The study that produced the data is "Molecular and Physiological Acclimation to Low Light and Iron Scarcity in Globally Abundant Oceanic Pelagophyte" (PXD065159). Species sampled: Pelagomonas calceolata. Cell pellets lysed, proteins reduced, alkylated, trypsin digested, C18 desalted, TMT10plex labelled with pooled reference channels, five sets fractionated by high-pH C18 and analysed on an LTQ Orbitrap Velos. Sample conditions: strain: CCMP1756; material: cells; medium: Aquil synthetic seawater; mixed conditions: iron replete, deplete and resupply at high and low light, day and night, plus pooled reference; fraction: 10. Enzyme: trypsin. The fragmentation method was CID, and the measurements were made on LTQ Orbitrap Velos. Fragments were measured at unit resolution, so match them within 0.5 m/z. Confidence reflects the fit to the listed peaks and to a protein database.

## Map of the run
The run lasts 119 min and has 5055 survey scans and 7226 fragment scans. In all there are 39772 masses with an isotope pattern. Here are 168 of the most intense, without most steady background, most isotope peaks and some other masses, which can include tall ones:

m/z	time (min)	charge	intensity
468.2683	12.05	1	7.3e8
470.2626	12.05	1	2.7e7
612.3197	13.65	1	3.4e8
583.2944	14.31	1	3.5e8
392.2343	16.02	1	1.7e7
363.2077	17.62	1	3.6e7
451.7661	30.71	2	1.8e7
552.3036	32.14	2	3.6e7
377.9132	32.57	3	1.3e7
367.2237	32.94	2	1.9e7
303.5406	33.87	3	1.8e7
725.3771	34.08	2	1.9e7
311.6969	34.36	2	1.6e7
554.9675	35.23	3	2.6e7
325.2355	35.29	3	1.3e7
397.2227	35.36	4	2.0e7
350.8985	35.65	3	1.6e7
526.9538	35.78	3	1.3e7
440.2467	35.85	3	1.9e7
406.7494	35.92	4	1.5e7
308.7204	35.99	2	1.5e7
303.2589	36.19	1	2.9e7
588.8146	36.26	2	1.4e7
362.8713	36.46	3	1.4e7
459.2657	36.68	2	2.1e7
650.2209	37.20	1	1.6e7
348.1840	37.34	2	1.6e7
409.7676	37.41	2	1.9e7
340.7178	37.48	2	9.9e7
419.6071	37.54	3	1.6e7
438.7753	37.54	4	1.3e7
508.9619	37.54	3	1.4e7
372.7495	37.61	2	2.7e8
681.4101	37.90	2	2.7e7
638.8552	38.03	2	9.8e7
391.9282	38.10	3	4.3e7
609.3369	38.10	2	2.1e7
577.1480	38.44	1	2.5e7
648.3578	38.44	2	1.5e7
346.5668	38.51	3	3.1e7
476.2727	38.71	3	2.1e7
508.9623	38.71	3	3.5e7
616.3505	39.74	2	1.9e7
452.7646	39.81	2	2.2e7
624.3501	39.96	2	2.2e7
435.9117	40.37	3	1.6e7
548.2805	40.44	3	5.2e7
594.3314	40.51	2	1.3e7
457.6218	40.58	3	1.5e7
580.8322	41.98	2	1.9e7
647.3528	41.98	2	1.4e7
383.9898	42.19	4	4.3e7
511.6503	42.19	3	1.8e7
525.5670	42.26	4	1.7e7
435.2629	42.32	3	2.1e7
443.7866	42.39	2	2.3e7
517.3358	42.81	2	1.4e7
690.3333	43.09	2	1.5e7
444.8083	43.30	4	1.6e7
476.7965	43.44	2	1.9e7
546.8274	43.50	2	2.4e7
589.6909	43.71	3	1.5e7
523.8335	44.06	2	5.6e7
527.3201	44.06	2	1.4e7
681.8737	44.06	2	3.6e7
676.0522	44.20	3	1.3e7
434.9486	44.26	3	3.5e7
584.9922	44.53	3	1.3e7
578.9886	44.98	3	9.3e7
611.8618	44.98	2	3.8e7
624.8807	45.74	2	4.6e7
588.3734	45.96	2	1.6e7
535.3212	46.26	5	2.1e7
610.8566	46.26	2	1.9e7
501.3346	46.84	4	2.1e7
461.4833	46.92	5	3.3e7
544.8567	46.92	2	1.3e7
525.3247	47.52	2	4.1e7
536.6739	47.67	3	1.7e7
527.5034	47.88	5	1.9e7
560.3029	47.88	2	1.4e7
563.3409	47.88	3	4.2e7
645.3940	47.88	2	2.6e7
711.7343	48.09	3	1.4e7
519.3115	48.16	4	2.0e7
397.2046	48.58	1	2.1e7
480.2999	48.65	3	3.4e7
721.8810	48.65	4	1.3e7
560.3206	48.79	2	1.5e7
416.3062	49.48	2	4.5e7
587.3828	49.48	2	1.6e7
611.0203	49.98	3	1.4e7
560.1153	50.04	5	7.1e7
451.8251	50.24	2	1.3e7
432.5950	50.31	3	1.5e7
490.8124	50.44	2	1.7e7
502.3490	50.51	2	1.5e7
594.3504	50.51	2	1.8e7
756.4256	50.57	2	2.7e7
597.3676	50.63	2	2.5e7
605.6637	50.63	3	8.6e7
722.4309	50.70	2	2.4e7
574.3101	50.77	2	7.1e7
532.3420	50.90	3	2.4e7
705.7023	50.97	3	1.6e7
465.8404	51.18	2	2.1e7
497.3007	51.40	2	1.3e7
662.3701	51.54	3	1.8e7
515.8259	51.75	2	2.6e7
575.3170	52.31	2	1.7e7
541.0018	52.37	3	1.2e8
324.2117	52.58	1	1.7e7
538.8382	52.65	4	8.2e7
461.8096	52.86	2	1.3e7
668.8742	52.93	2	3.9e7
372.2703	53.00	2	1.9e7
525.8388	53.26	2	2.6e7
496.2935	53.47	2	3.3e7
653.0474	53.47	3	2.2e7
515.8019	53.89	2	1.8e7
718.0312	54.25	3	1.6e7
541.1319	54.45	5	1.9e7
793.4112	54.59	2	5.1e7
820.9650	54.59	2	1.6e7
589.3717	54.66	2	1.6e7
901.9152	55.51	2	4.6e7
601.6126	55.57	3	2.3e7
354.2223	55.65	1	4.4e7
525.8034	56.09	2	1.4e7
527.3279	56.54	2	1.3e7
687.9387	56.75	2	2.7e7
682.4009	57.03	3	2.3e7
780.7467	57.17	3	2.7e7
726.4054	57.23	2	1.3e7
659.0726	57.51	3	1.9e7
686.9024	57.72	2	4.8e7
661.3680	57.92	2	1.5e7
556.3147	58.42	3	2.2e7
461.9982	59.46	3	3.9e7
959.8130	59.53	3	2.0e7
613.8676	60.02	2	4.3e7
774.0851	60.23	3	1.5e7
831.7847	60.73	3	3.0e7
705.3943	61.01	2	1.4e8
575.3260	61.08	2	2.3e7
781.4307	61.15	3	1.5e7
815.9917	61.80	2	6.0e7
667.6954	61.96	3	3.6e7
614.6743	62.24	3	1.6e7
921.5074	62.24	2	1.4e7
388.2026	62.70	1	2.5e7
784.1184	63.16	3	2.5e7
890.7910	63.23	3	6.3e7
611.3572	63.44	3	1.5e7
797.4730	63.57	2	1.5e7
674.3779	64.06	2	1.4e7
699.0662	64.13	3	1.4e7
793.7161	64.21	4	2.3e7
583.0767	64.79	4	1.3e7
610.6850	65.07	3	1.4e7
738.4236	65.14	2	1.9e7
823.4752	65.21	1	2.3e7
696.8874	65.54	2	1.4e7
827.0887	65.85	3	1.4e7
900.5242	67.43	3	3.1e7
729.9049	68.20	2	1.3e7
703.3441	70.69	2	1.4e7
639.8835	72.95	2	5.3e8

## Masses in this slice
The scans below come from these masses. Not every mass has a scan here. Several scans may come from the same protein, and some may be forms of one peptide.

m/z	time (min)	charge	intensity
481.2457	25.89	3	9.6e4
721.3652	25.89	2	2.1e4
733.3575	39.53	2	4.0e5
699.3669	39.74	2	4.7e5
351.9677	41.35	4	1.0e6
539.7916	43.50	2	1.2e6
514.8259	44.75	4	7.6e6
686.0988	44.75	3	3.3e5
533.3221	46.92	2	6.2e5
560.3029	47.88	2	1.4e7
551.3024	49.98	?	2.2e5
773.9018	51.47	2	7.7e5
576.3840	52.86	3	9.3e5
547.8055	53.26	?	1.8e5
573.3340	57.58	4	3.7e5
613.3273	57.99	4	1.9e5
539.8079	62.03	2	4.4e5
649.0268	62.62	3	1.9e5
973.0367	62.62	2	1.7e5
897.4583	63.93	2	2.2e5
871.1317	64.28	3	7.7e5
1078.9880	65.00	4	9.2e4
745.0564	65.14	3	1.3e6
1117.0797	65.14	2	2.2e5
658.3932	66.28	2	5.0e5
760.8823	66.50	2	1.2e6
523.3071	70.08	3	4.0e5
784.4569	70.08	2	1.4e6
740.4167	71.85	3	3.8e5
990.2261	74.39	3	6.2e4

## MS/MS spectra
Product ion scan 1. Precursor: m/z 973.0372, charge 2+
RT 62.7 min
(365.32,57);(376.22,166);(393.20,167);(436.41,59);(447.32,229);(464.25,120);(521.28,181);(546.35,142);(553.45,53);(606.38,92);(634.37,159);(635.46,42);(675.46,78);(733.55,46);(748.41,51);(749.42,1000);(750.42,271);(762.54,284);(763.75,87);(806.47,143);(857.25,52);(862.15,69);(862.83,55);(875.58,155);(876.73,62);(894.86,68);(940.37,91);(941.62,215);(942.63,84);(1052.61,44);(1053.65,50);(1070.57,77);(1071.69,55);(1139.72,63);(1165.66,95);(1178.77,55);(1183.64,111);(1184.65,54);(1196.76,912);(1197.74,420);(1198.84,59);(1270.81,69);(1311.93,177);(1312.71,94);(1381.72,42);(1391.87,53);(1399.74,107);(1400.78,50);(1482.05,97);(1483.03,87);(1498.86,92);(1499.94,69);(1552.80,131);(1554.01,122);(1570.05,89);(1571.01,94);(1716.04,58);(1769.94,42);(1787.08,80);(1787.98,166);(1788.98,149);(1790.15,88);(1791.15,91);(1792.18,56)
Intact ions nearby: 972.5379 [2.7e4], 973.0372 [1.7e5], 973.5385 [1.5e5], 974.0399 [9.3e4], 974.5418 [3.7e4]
Best match: (+229.16)-YAGLDGYTISEVAK(+229.16) (prob. 99%)
Protein: Enoyl-[acyl-carrier-protein] reductase (NADH) (PECAL_2P14450, A0A8J2SJX8)
Fragment assignments:
  376.22 y1
  447.32 y2
  546.35 y3
  675.46 y4
  762.54 y5
  875.58 y6
  1139.72 y8
  1196.76 y9
  1552.80 y13
  393.20 b1
  464.25 b2
  521.28 b3
  634.37 b4
  749.42 b5
  806.47 b6
  1070.57 b8
  1183.64 b9
  1270.81 b10
  1399.74 b11
  1498.86 b12
  1178.77 y9-18
  1052.61 b8-18
  1165.66 b9-18
  1381.72 b11-18
  365.32 a1
  436.41 a2
  606.38 a4
  635.46 b4 isotope
  750.42 b5 isotope
  876.73 y6 isotope
  1071.69 b8 isotope
  1184.65 b9 isotope
  1197.74 y9 isotope
  1400.78 b11 isotope
  1499.94 b12 isotope

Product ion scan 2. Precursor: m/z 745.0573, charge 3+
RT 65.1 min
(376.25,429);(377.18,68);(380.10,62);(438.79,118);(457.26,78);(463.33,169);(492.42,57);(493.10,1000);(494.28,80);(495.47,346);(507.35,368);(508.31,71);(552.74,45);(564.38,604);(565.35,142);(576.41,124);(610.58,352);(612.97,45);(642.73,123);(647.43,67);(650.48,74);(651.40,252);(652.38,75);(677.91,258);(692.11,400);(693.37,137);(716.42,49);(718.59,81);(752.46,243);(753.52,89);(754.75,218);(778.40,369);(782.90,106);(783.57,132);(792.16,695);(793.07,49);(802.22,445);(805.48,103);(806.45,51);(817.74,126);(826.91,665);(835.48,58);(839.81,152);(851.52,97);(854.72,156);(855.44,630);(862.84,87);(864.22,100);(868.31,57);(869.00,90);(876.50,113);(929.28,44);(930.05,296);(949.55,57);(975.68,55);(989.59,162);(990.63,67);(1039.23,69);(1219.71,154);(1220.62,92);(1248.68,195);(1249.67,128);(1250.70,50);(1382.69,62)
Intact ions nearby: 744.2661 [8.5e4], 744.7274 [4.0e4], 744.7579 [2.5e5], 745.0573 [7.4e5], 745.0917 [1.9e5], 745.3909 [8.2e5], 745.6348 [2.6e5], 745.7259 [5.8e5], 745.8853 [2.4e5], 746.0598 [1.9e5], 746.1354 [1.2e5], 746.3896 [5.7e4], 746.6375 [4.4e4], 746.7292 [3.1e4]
Best match: (+229.16)-QVGYQAIDDYVTSGMK(+229.16) (prob. 99%)
Protein: ribose-5-phosphate isomerase (PCAL00307_LOCUS13685, A0A7S4E9G0)
Fragment assignments:
  376.25 y1
  507.35 y2
  564.38 y3
  651.40 y4
  752.46 y5
  851.52 y6
  457.26 b2
  805.48 b5
  876.50 b6
  438.79 b6^2
  989.59 b7
  495.47 b7^2
  552.74 b8^2
  1219.71 b9
  610.58 b9^2
  1382.69 b10
  692.11 b10^2
  792.16 b12^2
  835.48 b13^2
  864.22 b14^2
  782.90 b12-18^2
  377.18 y1 isotope
  508.31 y2 isotope
  652.38 y4 isotope
  753.52 y5 isotope
  806.45 b5 isotope
  990.63 b7 isotope
  1220.62 b9 isotope

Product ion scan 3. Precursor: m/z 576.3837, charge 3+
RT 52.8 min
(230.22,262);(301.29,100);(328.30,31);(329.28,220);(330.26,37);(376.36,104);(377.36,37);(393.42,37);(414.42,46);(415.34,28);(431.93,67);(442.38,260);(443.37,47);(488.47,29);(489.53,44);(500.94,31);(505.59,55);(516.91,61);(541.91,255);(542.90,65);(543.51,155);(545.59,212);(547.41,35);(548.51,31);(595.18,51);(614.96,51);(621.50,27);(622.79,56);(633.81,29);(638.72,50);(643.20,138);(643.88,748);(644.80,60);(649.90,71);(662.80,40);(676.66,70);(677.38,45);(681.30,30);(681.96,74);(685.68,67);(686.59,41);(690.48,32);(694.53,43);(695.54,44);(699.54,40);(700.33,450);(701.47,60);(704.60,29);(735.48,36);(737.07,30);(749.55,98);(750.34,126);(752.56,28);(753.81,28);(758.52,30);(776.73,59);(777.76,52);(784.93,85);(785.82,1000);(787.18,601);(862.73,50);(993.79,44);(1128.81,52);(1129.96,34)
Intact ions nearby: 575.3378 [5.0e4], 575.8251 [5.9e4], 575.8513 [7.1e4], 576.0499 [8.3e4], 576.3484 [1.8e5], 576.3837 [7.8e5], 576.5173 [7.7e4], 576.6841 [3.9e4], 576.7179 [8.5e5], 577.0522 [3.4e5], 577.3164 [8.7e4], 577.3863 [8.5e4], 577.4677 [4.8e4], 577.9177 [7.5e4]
Best match: (+229.16)-VLPVGGIK(+229.16)EK(+229.16) (prob. 99%)
Protein: Lon protease homolog (PECAL_1P17930, A0A8J2WEL0)
Fragment assignments:
  376.36 y1
  862.73 y3
  516.91 y5^2
  545.59 y6^2
  595.18 y7^2
  643.88 y8^2
  700.33 y9^2
  329.28 b1
  442.38 b2
  695.54 b5
  752.56 b6
  676.66 b9^2
  301.29 a1
  414.42 a2
  377.36 y1 isotope
  443.37 b2 isotope

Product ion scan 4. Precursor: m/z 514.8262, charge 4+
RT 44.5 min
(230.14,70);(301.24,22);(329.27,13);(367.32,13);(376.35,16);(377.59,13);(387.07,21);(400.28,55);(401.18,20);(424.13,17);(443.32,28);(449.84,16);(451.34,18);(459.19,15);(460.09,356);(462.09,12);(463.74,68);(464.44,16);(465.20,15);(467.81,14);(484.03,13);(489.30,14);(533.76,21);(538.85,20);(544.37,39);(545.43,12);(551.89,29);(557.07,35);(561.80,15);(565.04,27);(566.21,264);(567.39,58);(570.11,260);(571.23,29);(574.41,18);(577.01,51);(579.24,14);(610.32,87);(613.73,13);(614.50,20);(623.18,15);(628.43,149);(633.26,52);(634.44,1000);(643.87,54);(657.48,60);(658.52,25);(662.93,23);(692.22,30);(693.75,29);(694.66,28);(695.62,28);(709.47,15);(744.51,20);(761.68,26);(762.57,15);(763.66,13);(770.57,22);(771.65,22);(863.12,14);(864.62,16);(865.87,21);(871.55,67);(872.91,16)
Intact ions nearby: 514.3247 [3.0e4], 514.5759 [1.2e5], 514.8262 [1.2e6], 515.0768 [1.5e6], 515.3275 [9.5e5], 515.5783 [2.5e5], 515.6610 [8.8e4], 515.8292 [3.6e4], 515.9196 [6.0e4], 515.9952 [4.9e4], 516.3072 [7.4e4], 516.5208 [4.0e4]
Best match: (+229.16)-VNTLIRPDGQK(+229.16)K(+229.16) (prob. 99%)
Protein: Large ribosomal subunit protein uL23 N-terminal domain-containing protein (PCAL00307_LOCUS3447, A0A6U1J6R7)
Fragment assignments:
  460.09 y4^2
  566.21 y6^2
  643.87 y7^2
  443.32 b2
  544.37 b3
  657.48 b4
  770.57 b5
  570.11 b8^2
  301.24 a1
  545.43 b3 isotope
  658.52 b4 isotope

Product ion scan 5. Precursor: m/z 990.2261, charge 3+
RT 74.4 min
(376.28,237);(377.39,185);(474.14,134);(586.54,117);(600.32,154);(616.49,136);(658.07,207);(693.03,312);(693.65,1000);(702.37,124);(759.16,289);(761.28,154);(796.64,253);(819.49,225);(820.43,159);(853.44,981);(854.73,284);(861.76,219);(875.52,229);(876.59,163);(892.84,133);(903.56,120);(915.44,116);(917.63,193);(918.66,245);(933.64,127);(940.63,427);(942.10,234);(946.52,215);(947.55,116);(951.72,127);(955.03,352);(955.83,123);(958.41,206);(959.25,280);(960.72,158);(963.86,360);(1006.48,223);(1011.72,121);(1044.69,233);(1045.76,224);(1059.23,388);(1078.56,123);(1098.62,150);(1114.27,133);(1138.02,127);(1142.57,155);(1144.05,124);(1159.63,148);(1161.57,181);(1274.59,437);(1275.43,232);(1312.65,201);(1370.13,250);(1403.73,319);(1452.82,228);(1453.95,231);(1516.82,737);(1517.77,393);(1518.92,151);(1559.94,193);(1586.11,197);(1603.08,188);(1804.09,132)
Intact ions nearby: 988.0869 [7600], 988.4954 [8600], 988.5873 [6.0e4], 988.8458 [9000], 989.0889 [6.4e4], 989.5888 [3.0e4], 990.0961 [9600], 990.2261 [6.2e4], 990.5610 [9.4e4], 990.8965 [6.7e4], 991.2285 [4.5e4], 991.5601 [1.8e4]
Best match: (+229.16)-VASLAGFAVDATALPVASSASGPIQLIGR (prob. 90%)
Protein: tryptophan--tRNA ligase (PECAL_1P08010, A0A8J2WDY0)
Fragment assignments:
  796.64 y7
  853.44 y8
  940.63 y9
  1011.72 y10
  1098.62 y11
  1452.82 y15
  600.32 b4
  875.52 b7
  946.52 b8
  616.49 b11^2
  1403.73 b13
  1516.82 b14
  759.16 b14^2
  892.84 b17^2
  1312.65 b26^2
  1142.57 b10-18
  876.59 b7 isotope
  947.55 b8 isotope
  1453.95 y15 isotope
  1517.77 b14 isotope

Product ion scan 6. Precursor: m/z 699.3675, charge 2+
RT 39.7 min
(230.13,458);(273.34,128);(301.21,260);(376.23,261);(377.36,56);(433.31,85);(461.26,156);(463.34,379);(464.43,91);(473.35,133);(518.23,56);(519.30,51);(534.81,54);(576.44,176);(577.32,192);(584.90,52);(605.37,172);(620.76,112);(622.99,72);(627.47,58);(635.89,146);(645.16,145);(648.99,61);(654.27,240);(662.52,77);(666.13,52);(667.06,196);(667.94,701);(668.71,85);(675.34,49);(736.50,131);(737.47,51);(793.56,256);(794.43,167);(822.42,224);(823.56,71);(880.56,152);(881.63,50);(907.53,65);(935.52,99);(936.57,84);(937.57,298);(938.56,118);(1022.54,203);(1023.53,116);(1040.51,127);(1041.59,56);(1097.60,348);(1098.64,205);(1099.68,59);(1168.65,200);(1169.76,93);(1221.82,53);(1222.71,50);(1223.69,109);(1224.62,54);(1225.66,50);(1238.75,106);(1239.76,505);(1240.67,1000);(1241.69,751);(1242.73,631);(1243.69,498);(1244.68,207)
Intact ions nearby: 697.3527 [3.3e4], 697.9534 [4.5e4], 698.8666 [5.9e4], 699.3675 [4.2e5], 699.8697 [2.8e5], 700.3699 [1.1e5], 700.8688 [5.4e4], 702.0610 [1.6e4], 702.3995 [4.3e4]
Best match: (+229.16)-AC(+57.02)GSGC(+57.02)LSK(+229.16) (prob. 99%)
Protein: EF-hand domain-containing protein (PCAL00307_LOCUS985, A0A7S4E2A0)
Fragment assignments:
  376.23 y1
  463.34 y2
  576.44 y3
  736.50 y4
  793.56 y5
  880.56 y6
  937.57 y7
  1097.60 y8
  301.21 b1
  461.26 b2
  518.23 b3
  605.37 b4
  662.52 b5
  822.42 b6
  935.52 b7
  1022.54 b8
  273.34 a1
  433.31 a2
  577.32 a4
  907.53 a7
  377.36 y1 isotope
  464.43 y2 isotope
  737.47 y4 isotope
  794.43 y5 isotope
  823.56 b6 isotope
  881.63 y6 isotope
  938.56 y7 isotope
  1023.53 b8 isotope
  1098.64 y8 isotope

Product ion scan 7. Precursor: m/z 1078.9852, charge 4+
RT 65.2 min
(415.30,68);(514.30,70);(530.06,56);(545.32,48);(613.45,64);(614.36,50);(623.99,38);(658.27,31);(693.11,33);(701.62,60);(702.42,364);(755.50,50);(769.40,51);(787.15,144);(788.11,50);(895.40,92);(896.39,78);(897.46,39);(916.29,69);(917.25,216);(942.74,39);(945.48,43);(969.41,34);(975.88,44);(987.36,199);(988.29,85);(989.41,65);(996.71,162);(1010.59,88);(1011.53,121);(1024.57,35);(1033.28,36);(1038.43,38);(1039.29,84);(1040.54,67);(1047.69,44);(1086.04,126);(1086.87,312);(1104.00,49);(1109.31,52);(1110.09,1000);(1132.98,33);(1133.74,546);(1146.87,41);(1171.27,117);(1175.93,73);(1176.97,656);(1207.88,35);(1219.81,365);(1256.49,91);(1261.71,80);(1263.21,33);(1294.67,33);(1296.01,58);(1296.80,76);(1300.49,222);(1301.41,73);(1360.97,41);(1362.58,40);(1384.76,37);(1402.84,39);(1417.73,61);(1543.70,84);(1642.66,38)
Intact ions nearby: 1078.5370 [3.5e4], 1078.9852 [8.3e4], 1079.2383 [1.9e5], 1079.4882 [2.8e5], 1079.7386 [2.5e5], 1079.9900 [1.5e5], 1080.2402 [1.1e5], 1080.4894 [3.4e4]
Best match: (+42.01)-ADDADQEEAAPEPVIEGLTEDAGDGEEDPELEDMK(+229.16)RR (prob. 90%)
Protein: RRM domain-containing protein (PCAL00307_LOCUS10779, A0A7S4E7M2)
Fragment assignments:
  1176.97 y7
  1402.84 y9
  917.25 y13^2
  1296.01 y21^2
  1360.97 y22^2
  1010.59 y25^3
  1086.04 y27^3
  1300.49 y33^3
  415.30 b4
  530.06 b5
  658.27 b6
  787.15 b7
  916.29 b8
  987.36 b9
  1384.76 y9-18
  969.41 b9-18
  1256.49 a12 or y32-17^3
  788.11 b7 isotope
  988.29 b9 isotope

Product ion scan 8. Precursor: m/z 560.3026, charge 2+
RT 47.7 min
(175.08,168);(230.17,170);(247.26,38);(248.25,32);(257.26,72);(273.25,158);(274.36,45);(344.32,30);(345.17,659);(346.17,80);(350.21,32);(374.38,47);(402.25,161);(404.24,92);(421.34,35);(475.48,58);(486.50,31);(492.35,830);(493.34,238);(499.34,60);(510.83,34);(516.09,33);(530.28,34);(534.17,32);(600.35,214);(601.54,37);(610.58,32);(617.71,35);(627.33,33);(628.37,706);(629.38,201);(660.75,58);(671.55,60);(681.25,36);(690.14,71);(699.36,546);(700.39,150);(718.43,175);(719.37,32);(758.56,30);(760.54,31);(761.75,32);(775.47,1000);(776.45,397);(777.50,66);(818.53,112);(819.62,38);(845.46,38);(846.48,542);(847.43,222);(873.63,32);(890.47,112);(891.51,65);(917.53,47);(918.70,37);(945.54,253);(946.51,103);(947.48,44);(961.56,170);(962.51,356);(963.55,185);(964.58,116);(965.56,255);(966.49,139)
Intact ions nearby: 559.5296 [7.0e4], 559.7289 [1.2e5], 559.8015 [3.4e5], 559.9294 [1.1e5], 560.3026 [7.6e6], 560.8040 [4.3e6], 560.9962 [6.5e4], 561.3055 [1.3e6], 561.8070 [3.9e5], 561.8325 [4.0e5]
Best match: (+229.16)-DGPEAFVR (prob. 98%)
Protein: Uncharacterized protein (PCAL00307_LOCUS10648, A0A6S8U8E5)
Fragment assignments:
  175.08 y1
  421.34 y3
  492.35 y4
  718.43 y6
  775.47 y7
  345.17 b1
  402.25 b2
  499.34 b3
  628.37 b4
  699.36 b5
  846.48 b6
  945.54 b7
  257.26 y2-17
  404.24 y3-17
  374.38 a2
  600.35 a4
  917.53 a7
  493.34 y4 isotope
  629.38 b4 isotope
  719.37 y6 isotope
  776.45 y7 isotope
  847.43 b6 isotope
  946.51 b7 isotope

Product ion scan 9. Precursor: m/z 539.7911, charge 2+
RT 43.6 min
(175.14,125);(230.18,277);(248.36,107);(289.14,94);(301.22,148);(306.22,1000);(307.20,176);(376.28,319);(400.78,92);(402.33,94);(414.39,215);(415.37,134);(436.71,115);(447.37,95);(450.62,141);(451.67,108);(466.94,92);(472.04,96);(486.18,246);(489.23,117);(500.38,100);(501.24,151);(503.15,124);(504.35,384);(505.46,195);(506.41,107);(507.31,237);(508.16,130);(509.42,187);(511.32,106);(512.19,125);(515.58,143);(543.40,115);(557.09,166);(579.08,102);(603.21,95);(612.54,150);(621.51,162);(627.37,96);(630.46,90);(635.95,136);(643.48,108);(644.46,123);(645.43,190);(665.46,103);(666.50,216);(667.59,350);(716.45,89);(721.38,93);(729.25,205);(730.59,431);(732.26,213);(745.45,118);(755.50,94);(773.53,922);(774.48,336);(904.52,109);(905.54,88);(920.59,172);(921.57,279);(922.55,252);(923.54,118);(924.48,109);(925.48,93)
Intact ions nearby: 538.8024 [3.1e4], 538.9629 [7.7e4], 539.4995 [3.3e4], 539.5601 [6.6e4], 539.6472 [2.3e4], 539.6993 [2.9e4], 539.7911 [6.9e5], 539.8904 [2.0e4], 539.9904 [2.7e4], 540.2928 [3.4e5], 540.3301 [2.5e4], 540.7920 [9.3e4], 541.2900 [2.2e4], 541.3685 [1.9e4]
Best match: (+229.16)-ALETEMR (prob. 75%)
Protein: RNA polymerase-associated protein LEO1 (PECAL_1P22980, A0A8J2S8N7), if the peptide is right
Fragment assignments:
  175.14 y1
  306.22 y2
  665.46 y5
  301.22 b1
  414.39 b2
  543.40 b3
  644.46 b4
  773.53 b5
  904.52 b6
  755.50 b5-18
  774.48 b5 isotope

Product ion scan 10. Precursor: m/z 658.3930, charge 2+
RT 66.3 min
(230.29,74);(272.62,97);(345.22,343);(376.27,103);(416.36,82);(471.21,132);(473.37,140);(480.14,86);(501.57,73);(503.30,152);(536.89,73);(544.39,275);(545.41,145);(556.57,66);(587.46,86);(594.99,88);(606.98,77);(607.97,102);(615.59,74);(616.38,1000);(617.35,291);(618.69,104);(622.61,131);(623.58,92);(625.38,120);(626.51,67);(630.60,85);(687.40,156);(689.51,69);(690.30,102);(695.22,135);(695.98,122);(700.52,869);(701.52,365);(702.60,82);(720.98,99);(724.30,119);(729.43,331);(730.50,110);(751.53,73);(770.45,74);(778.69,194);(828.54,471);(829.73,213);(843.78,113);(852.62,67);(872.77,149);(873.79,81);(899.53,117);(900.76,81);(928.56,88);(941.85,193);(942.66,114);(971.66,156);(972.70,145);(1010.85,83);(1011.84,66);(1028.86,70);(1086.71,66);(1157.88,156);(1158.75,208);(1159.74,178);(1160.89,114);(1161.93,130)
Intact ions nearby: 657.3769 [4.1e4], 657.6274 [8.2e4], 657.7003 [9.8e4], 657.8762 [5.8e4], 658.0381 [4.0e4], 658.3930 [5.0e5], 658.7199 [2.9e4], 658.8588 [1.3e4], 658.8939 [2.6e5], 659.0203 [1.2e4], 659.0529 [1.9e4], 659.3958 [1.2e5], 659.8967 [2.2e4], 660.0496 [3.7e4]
Best match: (+229.16)-DVGDLVISLR (prob. 99%)
Protein: YdbS-like PH domain-containing protein (PCAL00307_LOCUS20867, A0A7S4ECW5)
Fragment assignments:
  587.46 y5
  700.52 y6
  971.66 y9
  345.22 b1
  616.38 b4
  729.43 b5
  828.54 b6
  416.36 a2
  473.37 a3
  617.35 b4 isotope
  701.52 y6 isotope
  730.50 b5 isotope
  829.73 b6 isotope

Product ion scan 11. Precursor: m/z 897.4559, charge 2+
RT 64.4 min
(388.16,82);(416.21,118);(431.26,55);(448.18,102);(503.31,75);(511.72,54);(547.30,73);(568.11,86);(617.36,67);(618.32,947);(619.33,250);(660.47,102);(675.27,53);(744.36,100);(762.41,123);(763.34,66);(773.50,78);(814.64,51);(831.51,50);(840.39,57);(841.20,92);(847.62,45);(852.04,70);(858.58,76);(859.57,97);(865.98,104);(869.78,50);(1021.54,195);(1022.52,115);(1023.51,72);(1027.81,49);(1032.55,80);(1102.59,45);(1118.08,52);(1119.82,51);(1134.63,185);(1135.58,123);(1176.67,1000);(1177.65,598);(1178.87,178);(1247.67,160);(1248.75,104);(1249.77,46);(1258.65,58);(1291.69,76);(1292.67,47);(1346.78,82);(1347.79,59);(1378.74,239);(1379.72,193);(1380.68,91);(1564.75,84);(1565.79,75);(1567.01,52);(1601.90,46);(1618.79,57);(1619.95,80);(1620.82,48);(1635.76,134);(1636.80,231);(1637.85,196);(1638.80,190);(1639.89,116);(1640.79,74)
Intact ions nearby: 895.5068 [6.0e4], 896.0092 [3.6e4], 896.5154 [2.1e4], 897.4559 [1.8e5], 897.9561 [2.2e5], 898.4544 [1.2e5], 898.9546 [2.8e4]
Best match: (+229.16)-WSDGSMQLIVGSER (prob. 99%)
Protein: RNA polymerase-associated protein LEO1 (PECAL_1P22980, A0A8J2S8N7)
Fragment assignments:
  448.18 y4
  547.30 y5
  660.47 y6
  773.50 y7
  1032.55 y9
  1176.67 y11
  1291.69 y12
  1378.74 y13
  416.21 b1
  503.31 b2
  618.32 b3
  675.27 b4
  762.41 b5
  1021.54 b7
  1134.63 b8
  1247.67 b9
  1346.78 b10
  1619.95 b13
  431.26 y4-17
  1102.59 y10-17
  744.36 b5-18
  1601.90 b13-18
  388.16 a1
  619.33 b3 isotope
  763.34 b5 isotope
  1022.52 b7 isotope
  1135.58 b8 isotope
  1177.65 y11 isotope
  1248.75 b9 isotope
  1292.67 y12 isotope
  1347.79 b10 isotope
  1379.72 y13 isotope
  1620.82 b13 isotope

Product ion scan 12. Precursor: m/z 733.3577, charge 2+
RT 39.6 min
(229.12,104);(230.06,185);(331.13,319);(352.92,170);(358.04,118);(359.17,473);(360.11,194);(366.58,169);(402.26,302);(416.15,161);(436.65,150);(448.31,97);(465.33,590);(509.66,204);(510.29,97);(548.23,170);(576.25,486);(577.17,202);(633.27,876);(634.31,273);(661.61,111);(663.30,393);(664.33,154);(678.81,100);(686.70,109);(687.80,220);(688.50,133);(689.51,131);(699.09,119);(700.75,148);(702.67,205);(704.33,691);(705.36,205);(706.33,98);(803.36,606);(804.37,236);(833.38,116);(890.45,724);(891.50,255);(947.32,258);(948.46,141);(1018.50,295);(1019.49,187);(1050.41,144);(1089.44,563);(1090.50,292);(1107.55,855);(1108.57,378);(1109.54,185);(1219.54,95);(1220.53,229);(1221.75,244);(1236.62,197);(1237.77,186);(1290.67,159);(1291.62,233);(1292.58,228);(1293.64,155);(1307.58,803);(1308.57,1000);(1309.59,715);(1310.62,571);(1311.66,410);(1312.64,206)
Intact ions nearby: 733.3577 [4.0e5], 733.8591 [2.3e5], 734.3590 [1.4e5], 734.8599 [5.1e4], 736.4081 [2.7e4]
Best match: (+229.16)-EGC(+57.02)GVASGAAMAR (prob. 98%)
Protein: VWFA domain-containing protein (PECAL_6P14800, A0A8J2T0H9)
Fragment assignments:
  448.31 y4
  663.30 y7
  833.38 y9
  890.45 y10
  1050.41 y11
  1107.55 y12
  359.17 b1
  416.15 b2
  633.27 b4
  803.36 b6
  947.32 b8
  1018.50 b9
  1089.44 b10
  1220.53 b11
  1291.62 b12
  229.12 y2-17
  331.13 a1
  548.23 a3
  704.33 a5
  576.25 y6 or b3
  634.31 b4 isotope
  664.33 y7 isotope
  804.37 b6 isotope
  891.50 y10 isotope
  948.46 b8 isotope
  1019.49 b9 isotope
  1108.57 y12 isotope
  1292.58 b12 isotope

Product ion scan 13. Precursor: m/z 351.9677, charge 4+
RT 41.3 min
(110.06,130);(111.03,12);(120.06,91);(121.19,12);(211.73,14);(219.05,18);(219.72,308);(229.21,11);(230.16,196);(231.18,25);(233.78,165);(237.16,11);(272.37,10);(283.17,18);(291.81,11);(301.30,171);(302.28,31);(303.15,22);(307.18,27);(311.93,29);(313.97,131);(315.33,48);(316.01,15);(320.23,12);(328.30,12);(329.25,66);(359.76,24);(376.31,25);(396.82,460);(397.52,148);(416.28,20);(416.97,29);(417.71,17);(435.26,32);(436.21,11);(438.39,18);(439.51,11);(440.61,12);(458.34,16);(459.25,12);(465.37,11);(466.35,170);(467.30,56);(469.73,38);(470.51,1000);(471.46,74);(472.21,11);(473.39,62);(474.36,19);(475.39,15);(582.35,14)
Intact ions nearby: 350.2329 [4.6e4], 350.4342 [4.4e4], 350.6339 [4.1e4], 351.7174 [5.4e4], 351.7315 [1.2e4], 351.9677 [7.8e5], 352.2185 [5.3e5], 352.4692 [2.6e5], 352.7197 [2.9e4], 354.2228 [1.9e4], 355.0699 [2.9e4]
Best match: (+229.16)-VHFYRPK(+229.16) (prob. 99%)
Protein: Large ribosomal subunit protein uL23 N-terminal domain-containing protein (PCAL00307_LOCUS3447, A0A6U1J6R7)
Fragment assignments:
  376.31 y1
  473.39 y2
  315.33 y3^2
  396.82 y4^2
  470.51 y5^2
  313.97 y5^3
  359.76 y6^3
  329.25 b1
  466.35 b2
  233.78 b2^2
  307.18 b3^2
  301.30 a1
  110.06 imm. H
  120.06 imm. F
  467.30 b2 isotope
  474.36 y2 isotope

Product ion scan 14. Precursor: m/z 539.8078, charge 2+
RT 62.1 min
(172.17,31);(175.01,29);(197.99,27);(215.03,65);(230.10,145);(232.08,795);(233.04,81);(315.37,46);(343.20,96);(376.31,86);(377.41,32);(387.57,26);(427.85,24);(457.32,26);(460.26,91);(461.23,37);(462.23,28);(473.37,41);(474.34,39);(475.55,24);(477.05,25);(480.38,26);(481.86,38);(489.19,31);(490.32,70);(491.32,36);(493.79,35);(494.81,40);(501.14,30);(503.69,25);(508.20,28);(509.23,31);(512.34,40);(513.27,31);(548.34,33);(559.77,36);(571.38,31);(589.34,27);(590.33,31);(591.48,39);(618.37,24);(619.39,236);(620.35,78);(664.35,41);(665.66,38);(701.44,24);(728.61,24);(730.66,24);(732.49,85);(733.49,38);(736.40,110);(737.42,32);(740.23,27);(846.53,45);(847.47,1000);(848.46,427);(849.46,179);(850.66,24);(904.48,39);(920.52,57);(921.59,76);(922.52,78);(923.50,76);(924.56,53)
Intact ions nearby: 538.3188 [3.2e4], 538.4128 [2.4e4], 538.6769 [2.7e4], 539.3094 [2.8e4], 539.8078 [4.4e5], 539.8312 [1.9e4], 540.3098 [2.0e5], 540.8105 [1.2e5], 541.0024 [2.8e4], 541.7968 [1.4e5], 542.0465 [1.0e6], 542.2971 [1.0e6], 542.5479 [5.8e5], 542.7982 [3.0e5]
Best match: (+229.16)-LFELDGR (prob. 85%)
Protein: Ubiquitin carboxyl-terminal hydrolase (PCAL00307_LOCUS18994, A0A7S4A4U1)
Fragment assignments:
  232.08 y2
  460.26 y4
  589.34 y5
  736.40 y6
  343.20 b1
  490.32 b2
  619.39 b3
  732.49 b4
  847.47 b5
  904.48 b6
  571.38 y5-18
  461.23 y4 isotope
  620.35 b3 isotope
  733.49 b4 isotope
  737.42 y6 isotope
  848.46 b5 isotope

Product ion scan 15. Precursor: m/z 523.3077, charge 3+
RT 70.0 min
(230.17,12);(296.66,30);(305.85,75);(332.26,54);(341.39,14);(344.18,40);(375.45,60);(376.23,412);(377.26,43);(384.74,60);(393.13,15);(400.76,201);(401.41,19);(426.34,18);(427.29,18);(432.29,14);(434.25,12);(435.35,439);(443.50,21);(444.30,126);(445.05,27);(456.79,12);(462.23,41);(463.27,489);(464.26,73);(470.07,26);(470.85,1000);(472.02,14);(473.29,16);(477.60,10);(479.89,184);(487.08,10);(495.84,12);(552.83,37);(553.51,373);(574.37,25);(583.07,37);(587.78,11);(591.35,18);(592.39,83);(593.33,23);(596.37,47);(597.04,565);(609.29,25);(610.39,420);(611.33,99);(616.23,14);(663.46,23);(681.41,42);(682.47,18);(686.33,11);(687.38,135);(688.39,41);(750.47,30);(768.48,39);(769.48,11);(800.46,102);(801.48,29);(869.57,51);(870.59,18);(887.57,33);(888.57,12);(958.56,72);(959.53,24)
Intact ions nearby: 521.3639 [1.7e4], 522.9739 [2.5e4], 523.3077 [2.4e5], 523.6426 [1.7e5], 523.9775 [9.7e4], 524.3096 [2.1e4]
Best match: (+229.16)-SLADAISAFSK(+229.16) (prob. 99%)
Protein: Uncharacterized protein (PECAL_4P21960, A0A8J2SPY7)
Fragment assignments:
  376.23 y1
  463.27 y2
  610.39 y3
  305.85 y3^2
  681.41 y4
  768.48 y5
  384.74 y5^2
  687.38 b5
  344.18 b5^2
  800.46 b6
  400.76 b6^2
  887.57 b7
  444.30 b7^2
  958.56 b8
  479.89 b8^2
  553.51 b9^2
  597.04 b10^2
  592.39 y3-18
  663.46 y4-18
  750.47 y5-18
  869.57 b7-18
  435.35 b7-18^2
  470.85 b8-18^2
  377.26 y1 isotope
  464.26 y2 isotope
  611.33 y3 isotope
  682.47 y4 isotope
  688.39 b5 isotope
  769.48 y5 isotope
  801.48 b6 isotope
  870.59 b7-18 isotope
  888.57 b7 isotope
  959.53 b8 isotope

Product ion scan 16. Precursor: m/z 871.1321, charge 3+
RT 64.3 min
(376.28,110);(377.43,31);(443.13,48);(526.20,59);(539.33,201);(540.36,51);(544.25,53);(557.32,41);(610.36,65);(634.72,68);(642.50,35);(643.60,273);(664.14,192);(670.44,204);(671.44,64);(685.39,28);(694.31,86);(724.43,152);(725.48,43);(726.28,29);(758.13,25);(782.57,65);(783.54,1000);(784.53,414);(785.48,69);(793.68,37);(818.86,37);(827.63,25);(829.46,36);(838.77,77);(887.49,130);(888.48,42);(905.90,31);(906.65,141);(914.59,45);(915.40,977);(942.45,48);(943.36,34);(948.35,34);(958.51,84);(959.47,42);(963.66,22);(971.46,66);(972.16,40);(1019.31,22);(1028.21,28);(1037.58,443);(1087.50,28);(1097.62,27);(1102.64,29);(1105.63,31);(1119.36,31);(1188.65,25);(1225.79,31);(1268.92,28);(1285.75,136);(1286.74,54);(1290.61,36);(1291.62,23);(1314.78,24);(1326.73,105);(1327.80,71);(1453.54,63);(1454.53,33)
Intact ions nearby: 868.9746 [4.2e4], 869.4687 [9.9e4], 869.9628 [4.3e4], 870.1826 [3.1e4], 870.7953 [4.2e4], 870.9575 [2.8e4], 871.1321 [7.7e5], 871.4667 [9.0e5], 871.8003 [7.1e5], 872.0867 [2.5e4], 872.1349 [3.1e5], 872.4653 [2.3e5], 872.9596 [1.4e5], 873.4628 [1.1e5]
Best match: (+229.16)-DIVIIPGC(+57.02)QTPTEAYNAYK(+229.16) (prob. 99%)
Protein: 2-dehydro-3-deoxy-phosphogluconate aldolase (PCAL00307_LOCUS2632, A0A7S4E366)
Fragment assignments:
  376.28 y1
  539.33 y2
  610.36 y3
  724.43 y4
  887.49 y5
  958.51 y6
  1087.50 y7
  544.25 y7^2
  1188.65 y8
  1285.75 y9
  643.60 y9^2
  694.31 y10^2
  758.13 y11^2
  915.40 y14^2
  971.46 y15^2
  557.32 b3
  670.44 b4
  783.54 b5
  1097.62 b8
  1225.79 b9
  1326.73 b10
  664.14 b10^2
  827.63 b13^2
  906.65 y14-17^2
  377.43 y1 isotope
  540.36 y2 isotope
  671.44 b4 isotope
  725.48 y4 isotope
  784.53 b5 isotope
  888.48 y5 isotope
  959.47 y6 isotope
  1286.74 y9 isotope
  1327.80 b10 isotope

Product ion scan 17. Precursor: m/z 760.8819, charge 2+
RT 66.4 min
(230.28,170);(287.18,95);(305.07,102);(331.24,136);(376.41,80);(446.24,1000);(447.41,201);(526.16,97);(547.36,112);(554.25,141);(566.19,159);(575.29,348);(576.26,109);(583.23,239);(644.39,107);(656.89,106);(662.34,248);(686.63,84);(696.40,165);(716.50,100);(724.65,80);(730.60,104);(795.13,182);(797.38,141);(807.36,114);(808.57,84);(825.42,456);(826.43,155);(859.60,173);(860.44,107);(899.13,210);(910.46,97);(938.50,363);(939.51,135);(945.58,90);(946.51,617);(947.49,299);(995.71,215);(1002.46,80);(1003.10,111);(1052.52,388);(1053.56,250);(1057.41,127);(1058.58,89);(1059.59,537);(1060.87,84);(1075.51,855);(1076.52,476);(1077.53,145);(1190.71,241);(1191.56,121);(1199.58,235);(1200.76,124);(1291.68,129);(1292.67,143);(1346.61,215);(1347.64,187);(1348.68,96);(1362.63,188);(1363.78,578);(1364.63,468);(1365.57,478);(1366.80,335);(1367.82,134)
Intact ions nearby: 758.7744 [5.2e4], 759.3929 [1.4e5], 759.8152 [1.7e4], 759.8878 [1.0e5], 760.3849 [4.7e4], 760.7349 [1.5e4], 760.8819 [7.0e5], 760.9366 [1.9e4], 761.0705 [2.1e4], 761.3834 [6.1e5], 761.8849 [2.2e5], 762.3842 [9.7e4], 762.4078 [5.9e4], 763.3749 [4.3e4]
Best match: (+229.16)-TDESYLGGFFR (prob. 99%)
Protein: Uncharacterized protein (PCAL00307_LOCUS7538, A0A6S8TIK0)
Fragment assignments:
  526.16 y4
  583.23 y5
  696.40 y6
  859.60 y7
  946.51 y8
  1075.51 y9
  331.24 b1
  446.24 b2
  575.29 b3
  662.34 b4
  825.42 b5
  938.50 b6
  1052.52 b8
  1199.58 b9
  1346.61 b10
  644.39 b4-18
  807.36 b5-18
  547.36 a3
  797.38 a5
  910.46 a6
  447.41 b2 isotope
  576.26 b3 isotope
  826.43 b5 isotope
  860.44 y7 isotope
  939.51 b6 isotope
  947.49 y8 isotope
  1053.56 b8 isotope
  1076.52 y9 isotope
  1200.76 b9 isotope
  1347.64 b10 isotope

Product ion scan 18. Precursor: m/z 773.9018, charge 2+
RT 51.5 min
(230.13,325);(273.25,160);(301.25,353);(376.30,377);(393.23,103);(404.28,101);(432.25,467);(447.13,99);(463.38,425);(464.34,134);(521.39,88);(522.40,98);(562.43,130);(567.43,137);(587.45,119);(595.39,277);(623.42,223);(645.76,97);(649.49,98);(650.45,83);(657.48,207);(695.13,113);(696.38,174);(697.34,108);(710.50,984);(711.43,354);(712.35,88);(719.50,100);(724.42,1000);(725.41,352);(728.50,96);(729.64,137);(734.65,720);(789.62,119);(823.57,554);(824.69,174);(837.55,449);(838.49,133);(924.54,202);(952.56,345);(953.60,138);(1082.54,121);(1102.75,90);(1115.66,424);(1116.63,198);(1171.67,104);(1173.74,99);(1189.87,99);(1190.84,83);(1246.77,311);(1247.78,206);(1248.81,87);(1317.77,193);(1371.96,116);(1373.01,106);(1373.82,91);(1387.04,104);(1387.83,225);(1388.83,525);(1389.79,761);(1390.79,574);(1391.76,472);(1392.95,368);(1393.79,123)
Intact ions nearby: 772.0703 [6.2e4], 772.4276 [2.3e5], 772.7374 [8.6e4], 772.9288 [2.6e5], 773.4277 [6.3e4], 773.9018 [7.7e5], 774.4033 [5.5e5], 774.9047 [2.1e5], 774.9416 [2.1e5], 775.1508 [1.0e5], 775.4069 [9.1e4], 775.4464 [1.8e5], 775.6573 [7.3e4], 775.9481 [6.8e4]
Best match: (+229.16)-AMYEISC(+57.02)SK(+229.16) (prob. 99%)
Protein: Large ribosomal subunit protein uL23 N-terminal domain-containing protein (PCAL00307_LOCUS3447, A0A6U1J6R7)
Fragment assignments:
  376.30 y1
  463.38 y2
  623.42 y3
  710.50 y4
  823.57 y5
  952.56 y6
  1115.66 y7
  1246.77 y8
  301.25 b1
  432.25 b2
  595.39 b3
  724.42 b4
  837.55 b5
  924.54 b6
  1171.67 b8
  273.25 a1
  404.28 a2
  567.43 a3
  696.38 a4
  464.34 y2 isotope
  711.43 y4 isotope
  725.41 b4 isotope
  824.69 y5 isotope
  838.49 b5 isotope
  953.60 y6 isotope
  1116.63 y7 isotope
  1247.78 y8 isotope

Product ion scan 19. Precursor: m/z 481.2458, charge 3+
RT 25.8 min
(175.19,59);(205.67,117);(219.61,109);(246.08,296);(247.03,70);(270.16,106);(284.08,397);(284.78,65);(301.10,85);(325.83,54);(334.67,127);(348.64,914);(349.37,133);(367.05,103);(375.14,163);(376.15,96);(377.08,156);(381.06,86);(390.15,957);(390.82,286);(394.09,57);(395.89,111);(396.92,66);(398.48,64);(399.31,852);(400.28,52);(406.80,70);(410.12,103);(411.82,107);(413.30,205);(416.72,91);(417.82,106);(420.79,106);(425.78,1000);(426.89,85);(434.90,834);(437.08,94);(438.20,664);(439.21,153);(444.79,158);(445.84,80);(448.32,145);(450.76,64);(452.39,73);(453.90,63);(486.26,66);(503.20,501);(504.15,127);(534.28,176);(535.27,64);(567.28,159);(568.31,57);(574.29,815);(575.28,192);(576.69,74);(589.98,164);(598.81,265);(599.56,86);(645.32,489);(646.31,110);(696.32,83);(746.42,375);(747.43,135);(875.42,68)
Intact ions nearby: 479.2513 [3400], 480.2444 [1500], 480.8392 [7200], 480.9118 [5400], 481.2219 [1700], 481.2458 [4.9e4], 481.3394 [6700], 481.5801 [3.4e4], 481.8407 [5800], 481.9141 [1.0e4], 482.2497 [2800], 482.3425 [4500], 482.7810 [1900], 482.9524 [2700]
Best match: (+229.16)-AHEETAAQEAR (prob. 99%)
Protein: Coiled-coil domain-containing protein 40 (PECAL_4P16310, A0A8J2STC7)
Fragment assignments:
  175.19 y1
  246.08 y2
  375.14 y3
  503.20 y4
  574.29 y5
  645.32 y6
  746.42 y7
  875.42 y8
  301.10 b1
  219.61 b2^2
  567.28 b3
  284.08 b3^2
  696.32 b4
  348.64 b4^2
  399.31 b5^2
  434.90 b6^2
  534.28 b8^2
  598.81 b9^2
  486.26 y4-17
  390.15 b5-18^2
  425.78 b6-18^2
  589.98 b9-18^2
  438.20 b2 or y8^2
  504.15 y4 isotope
  568.31 b3 isotope
  575.28 y5 isotope
  646.31 y6 isotope
  747.43 y7 isotope

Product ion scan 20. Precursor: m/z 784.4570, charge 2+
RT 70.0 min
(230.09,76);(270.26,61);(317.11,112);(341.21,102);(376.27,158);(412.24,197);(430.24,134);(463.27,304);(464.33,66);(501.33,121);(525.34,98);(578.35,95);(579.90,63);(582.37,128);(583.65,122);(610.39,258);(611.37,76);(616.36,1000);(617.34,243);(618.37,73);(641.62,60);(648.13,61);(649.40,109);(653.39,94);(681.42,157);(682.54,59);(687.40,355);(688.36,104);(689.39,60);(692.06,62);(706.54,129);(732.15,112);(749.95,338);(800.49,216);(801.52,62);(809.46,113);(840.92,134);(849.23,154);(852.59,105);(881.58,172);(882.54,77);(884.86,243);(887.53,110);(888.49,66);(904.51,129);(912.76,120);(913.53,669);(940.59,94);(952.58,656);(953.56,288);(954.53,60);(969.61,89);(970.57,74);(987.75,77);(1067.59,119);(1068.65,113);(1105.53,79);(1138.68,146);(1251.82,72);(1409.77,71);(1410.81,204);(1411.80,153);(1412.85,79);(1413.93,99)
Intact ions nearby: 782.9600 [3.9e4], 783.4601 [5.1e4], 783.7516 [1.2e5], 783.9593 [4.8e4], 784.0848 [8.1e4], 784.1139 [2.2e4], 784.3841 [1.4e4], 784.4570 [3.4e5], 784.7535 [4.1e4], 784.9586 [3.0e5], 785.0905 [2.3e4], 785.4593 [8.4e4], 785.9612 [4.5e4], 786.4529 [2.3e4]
Same neutral mass as scan 15, at another charge and at about the same time. Shared peaks include scan 15's b5, b6, b7, y1, y2, y3 and y4.
Best match: (+229.16)-SLADAISAFSK(+229.16) (prob. 99%)
Protein: Uncharacterized protein (PECAL_4P21960, A0A8J2SPY7)
Fragment assignments:
  376.27 y1
  463.27 y2
  610.39 y3
  681.42 y4
  881.58 y6
  952.58 y7
  1067.59 y8
  1138.68 y9
  1251.82 y10
  317.11 b1
  430.24 b2
  501.33 b3
  616.36 b4
  687.40 b5
  800.49 b6
  887.53 b7
  1105.53 b9
  525.34 y8-18^2
  412.24 b2-18
  940.59 b8-18
  464.33 y2 isotope
  611.37 y3 isotope
  617.34 b4 isotope
  682.54 y4 isotope
  688.36 b5 isotope
  801.52 b6 isotope
  882.54 y6 isotope
  888.49 b7 isotope
  953.56 y7 isotope

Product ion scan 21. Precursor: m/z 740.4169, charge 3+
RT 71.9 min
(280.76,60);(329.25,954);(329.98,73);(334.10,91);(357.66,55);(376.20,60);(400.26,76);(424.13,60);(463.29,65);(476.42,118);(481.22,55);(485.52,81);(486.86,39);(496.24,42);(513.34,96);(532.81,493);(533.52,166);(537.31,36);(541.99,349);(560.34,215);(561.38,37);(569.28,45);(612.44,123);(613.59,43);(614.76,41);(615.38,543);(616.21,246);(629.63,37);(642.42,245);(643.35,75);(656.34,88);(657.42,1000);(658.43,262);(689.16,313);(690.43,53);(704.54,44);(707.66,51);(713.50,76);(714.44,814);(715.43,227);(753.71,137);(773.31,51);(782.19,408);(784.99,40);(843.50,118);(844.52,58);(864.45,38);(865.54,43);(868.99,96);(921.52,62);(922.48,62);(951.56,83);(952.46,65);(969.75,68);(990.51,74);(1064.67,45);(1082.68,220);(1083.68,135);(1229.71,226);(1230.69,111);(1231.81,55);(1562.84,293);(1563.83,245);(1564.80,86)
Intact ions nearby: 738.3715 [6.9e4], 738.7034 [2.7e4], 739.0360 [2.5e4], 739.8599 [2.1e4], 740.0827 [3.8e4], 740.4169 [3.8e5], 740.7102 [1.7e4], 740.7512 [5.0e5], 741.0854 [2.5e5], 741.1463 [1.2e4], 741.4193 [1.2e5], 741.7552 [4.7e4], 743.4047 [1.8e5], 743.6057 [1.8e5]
Best match: (+229.16)-AVLEPETLFFEGPPSK(+229.16) (prob. 99%)
Protein: YdbS-like PH domain-containing protein (PCAL00307_LOCUS20867, A0A7S4ECW5)
Fragment assignments:
  376.20 y1
  463.29 y2
  560.34 y3
  280.76 y3^2
  657.42 y4
  329.25 y4^2
  714.44 y5
  357.66 y5^2
  843.50 y6
  990.51 y7
  569.28 y8^2
  400.26 b2
  513.34 b3
  642.42 b4
  1082.68 b8
  541.99 b8^2
  1229.71 b9
  615.38 b9^2
  689.16 b10^2
  753.71 b11^2
  1562.84 b12
  782.19 b12^2
  1064.67 b8-18
  532.81 b8-18^2
  485.52 b7^2 or a3
  561.38 y3 isotope
  643.35 b4 isotope
  658.43 y4 isotope
  715.43 y5 isotope
  844.52 y6 isotope
  1083.68 b8 isotope
  1230.69 b9 isotope
  1563.83 b12 isotope

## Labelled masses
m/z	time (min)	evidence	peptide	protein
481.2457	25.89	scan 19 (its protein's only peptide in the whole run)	(+229.16)-AHEETAAQEAR	Coiled-coil domain-containing protein 40 (A0A8J2STC7) (rests on one peptide)
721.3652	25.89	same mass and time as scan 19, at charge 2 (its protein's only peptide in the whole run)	(+229.16)-AHEETAAQEAR	Coiled-coil domain-containing protein 40 (A0A8J2STC7) (rests on one peptide)
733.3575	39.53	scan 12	(+229.16)-EGC(+57.02)GVASGAAMAR	VWFA domain-containing protein (A0A8J2T0H9)
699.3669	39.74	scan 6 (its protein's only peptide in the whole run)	(+229.16)-AC(+57.02)GSGC(+57.02)LSK(+229.16)	EF-hand domain-containing protein (A0A7S4E2A0) (rests on one peptide)
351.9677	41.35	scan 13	(+229.16)-VHFYRPK(+229.16)	Large ribosomal subunit protein uL23 N-terminal domain-containing protein (A0A6U1J6R7)
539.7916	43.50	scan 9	(+229.16)-ALETEMR (uncertain)	RNA polymerase-associated protein LEO1 (A0A8J2S8N7), if the peptide is right
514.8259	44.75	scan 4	(+229.16)-VNTLIRPDGQK(+229.16)K(+229.16)	Large ribosomal subunit protein uL23 N-terminal domain-containing protein (A0A6U1J6R7)
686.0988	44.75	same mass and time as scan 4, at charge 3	(+229.16)-VNTLIRPDGQK(+229.16)K(+229.16)	Large ribosomal subunit protein uL23 N-terminal domain-containing protein (A0A6U1J6R7)
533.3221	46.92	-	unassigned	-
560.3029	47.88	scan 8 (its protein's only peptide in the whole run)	(+229.16)-DGPEAFVR	Uncharacterized protein (A0A6S8U8E5) (rests on one peptide)
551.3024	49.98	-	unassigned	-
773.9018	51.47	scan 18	(+229.16)-AMYEISC(+57.02)SK(+229.16)	Large ribosomal subunit protein uL23 N-terminal domain-containing protein (A0A6U1J6R7)
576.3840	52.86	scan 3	(+229.16)-VLPVGGIK(+229.16)EK(+229.16)	Lon protease homolog (A0A8J2WEL0)
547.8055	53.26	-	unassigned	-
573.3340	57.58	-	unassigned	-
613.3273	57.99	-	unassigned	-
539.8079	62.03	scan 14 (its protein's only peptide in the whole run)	(+229.16)-LFELDGR	Ubiquitin carboxyl-terminal hydrolase (A0A7S4A4U1) (rests on one peptide)
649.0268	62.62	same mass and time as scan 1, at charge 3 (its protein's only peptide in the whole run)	(+229.16)-YAGLDGYTISEVAK(+229.16)	Enoyl-[acyl-carrier-protein] reductase (NADH) (A0A8J2SJX8) (rests on one peptide)
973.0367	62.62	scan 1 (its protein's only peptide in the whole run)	(+229.16)-YAGLDGYTISEVAK(+229.16)	Enoyl-[acyl-carrier-protein] reductase (NADH) (A0A8J2SJX8) (rests on one peptide)
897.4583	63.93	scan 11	(+229.16)-WSDGSMQLIVGSER	RNA polymerase-associated protein LEO1 (A0A8J2S8N7)
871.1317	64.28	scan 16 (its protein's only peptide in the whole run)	(+229.16)-DIVIIPGC(+57.02)QTPTEAYNAYK(+229.16)	2-dehydro-3-deoxy-phosphogluconate aldolase (A0A7S4E366) (rests on one peptide)
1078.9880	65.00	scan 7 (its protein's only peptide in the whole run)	(+42.01)-ADDADQEEAAPEPVIEGLTEDAGDGEEDPELEDMK(+229.16)RR	RRM domain-containing protein (A0A7S4E7M2) (rests on one peptide)
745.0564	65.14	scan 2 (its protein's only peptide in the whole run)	(+229.16)-QVGYQAIDDYVTSGMK(+229.16)	ribose-5-phosphate isomerase (A0A7S4E9G0) (rests on one peptide)
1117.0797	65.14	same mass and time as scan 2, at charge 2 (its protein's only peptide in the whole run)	(+229.16)-QVGYQAIDDYVTSGMK(+229.16)	ribose-5-phosphate isomerase (A0A7S4E9G0) (rests on one peptide)
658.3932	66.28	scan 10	(+229.16)-DVGDLVISLR	YdbS-like PH domain-containing protein (A0A7S4ECW5)
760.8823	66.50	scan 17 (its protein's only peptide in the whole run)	(+229.16)-TDESYLGGFFR	Uncharacterized protein (A0A6S8TIK0) (rests on one peptide)
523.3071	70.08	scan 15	(+229.16)-SLADAISAFSK(+229.16)	Uncharacterized protein (A0A8J2SPY7)
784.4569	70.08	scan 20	(+229.16)-SLADAISAFSK(+229.16)	Uncharacterized protein (A0A8J2SPY7)
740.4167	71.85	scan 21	(+229.16)-AVLEPETLFFEGPPSK(+229.16)	YdbS-like PH domain-containing protein (A0A7S4ECW5)
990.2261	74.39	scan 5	(+229.16)-VASLAGFAVDATALPVASSASGPIQLIGR	tryptophan--tRNA ligase (A0A8J2WDY0)

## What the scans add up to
- Scans 4, 13 and 18: 3 peptides of Large ribosomal subunit protein uL23 N-terminal domain-containing protein (PCAL00307_LOCUS3447, A0A6U1J6R7). These scans cover residues 28-34 and 99-119 of its 140 residues.
- Scans 10 and 21: 2 peptides of YdbS-like PH domain-containing protein (PCAL00307_LOCUS20867, A0A7S4ECW5). These scans cover residues 67-82 and 151-160 of its 199 residues.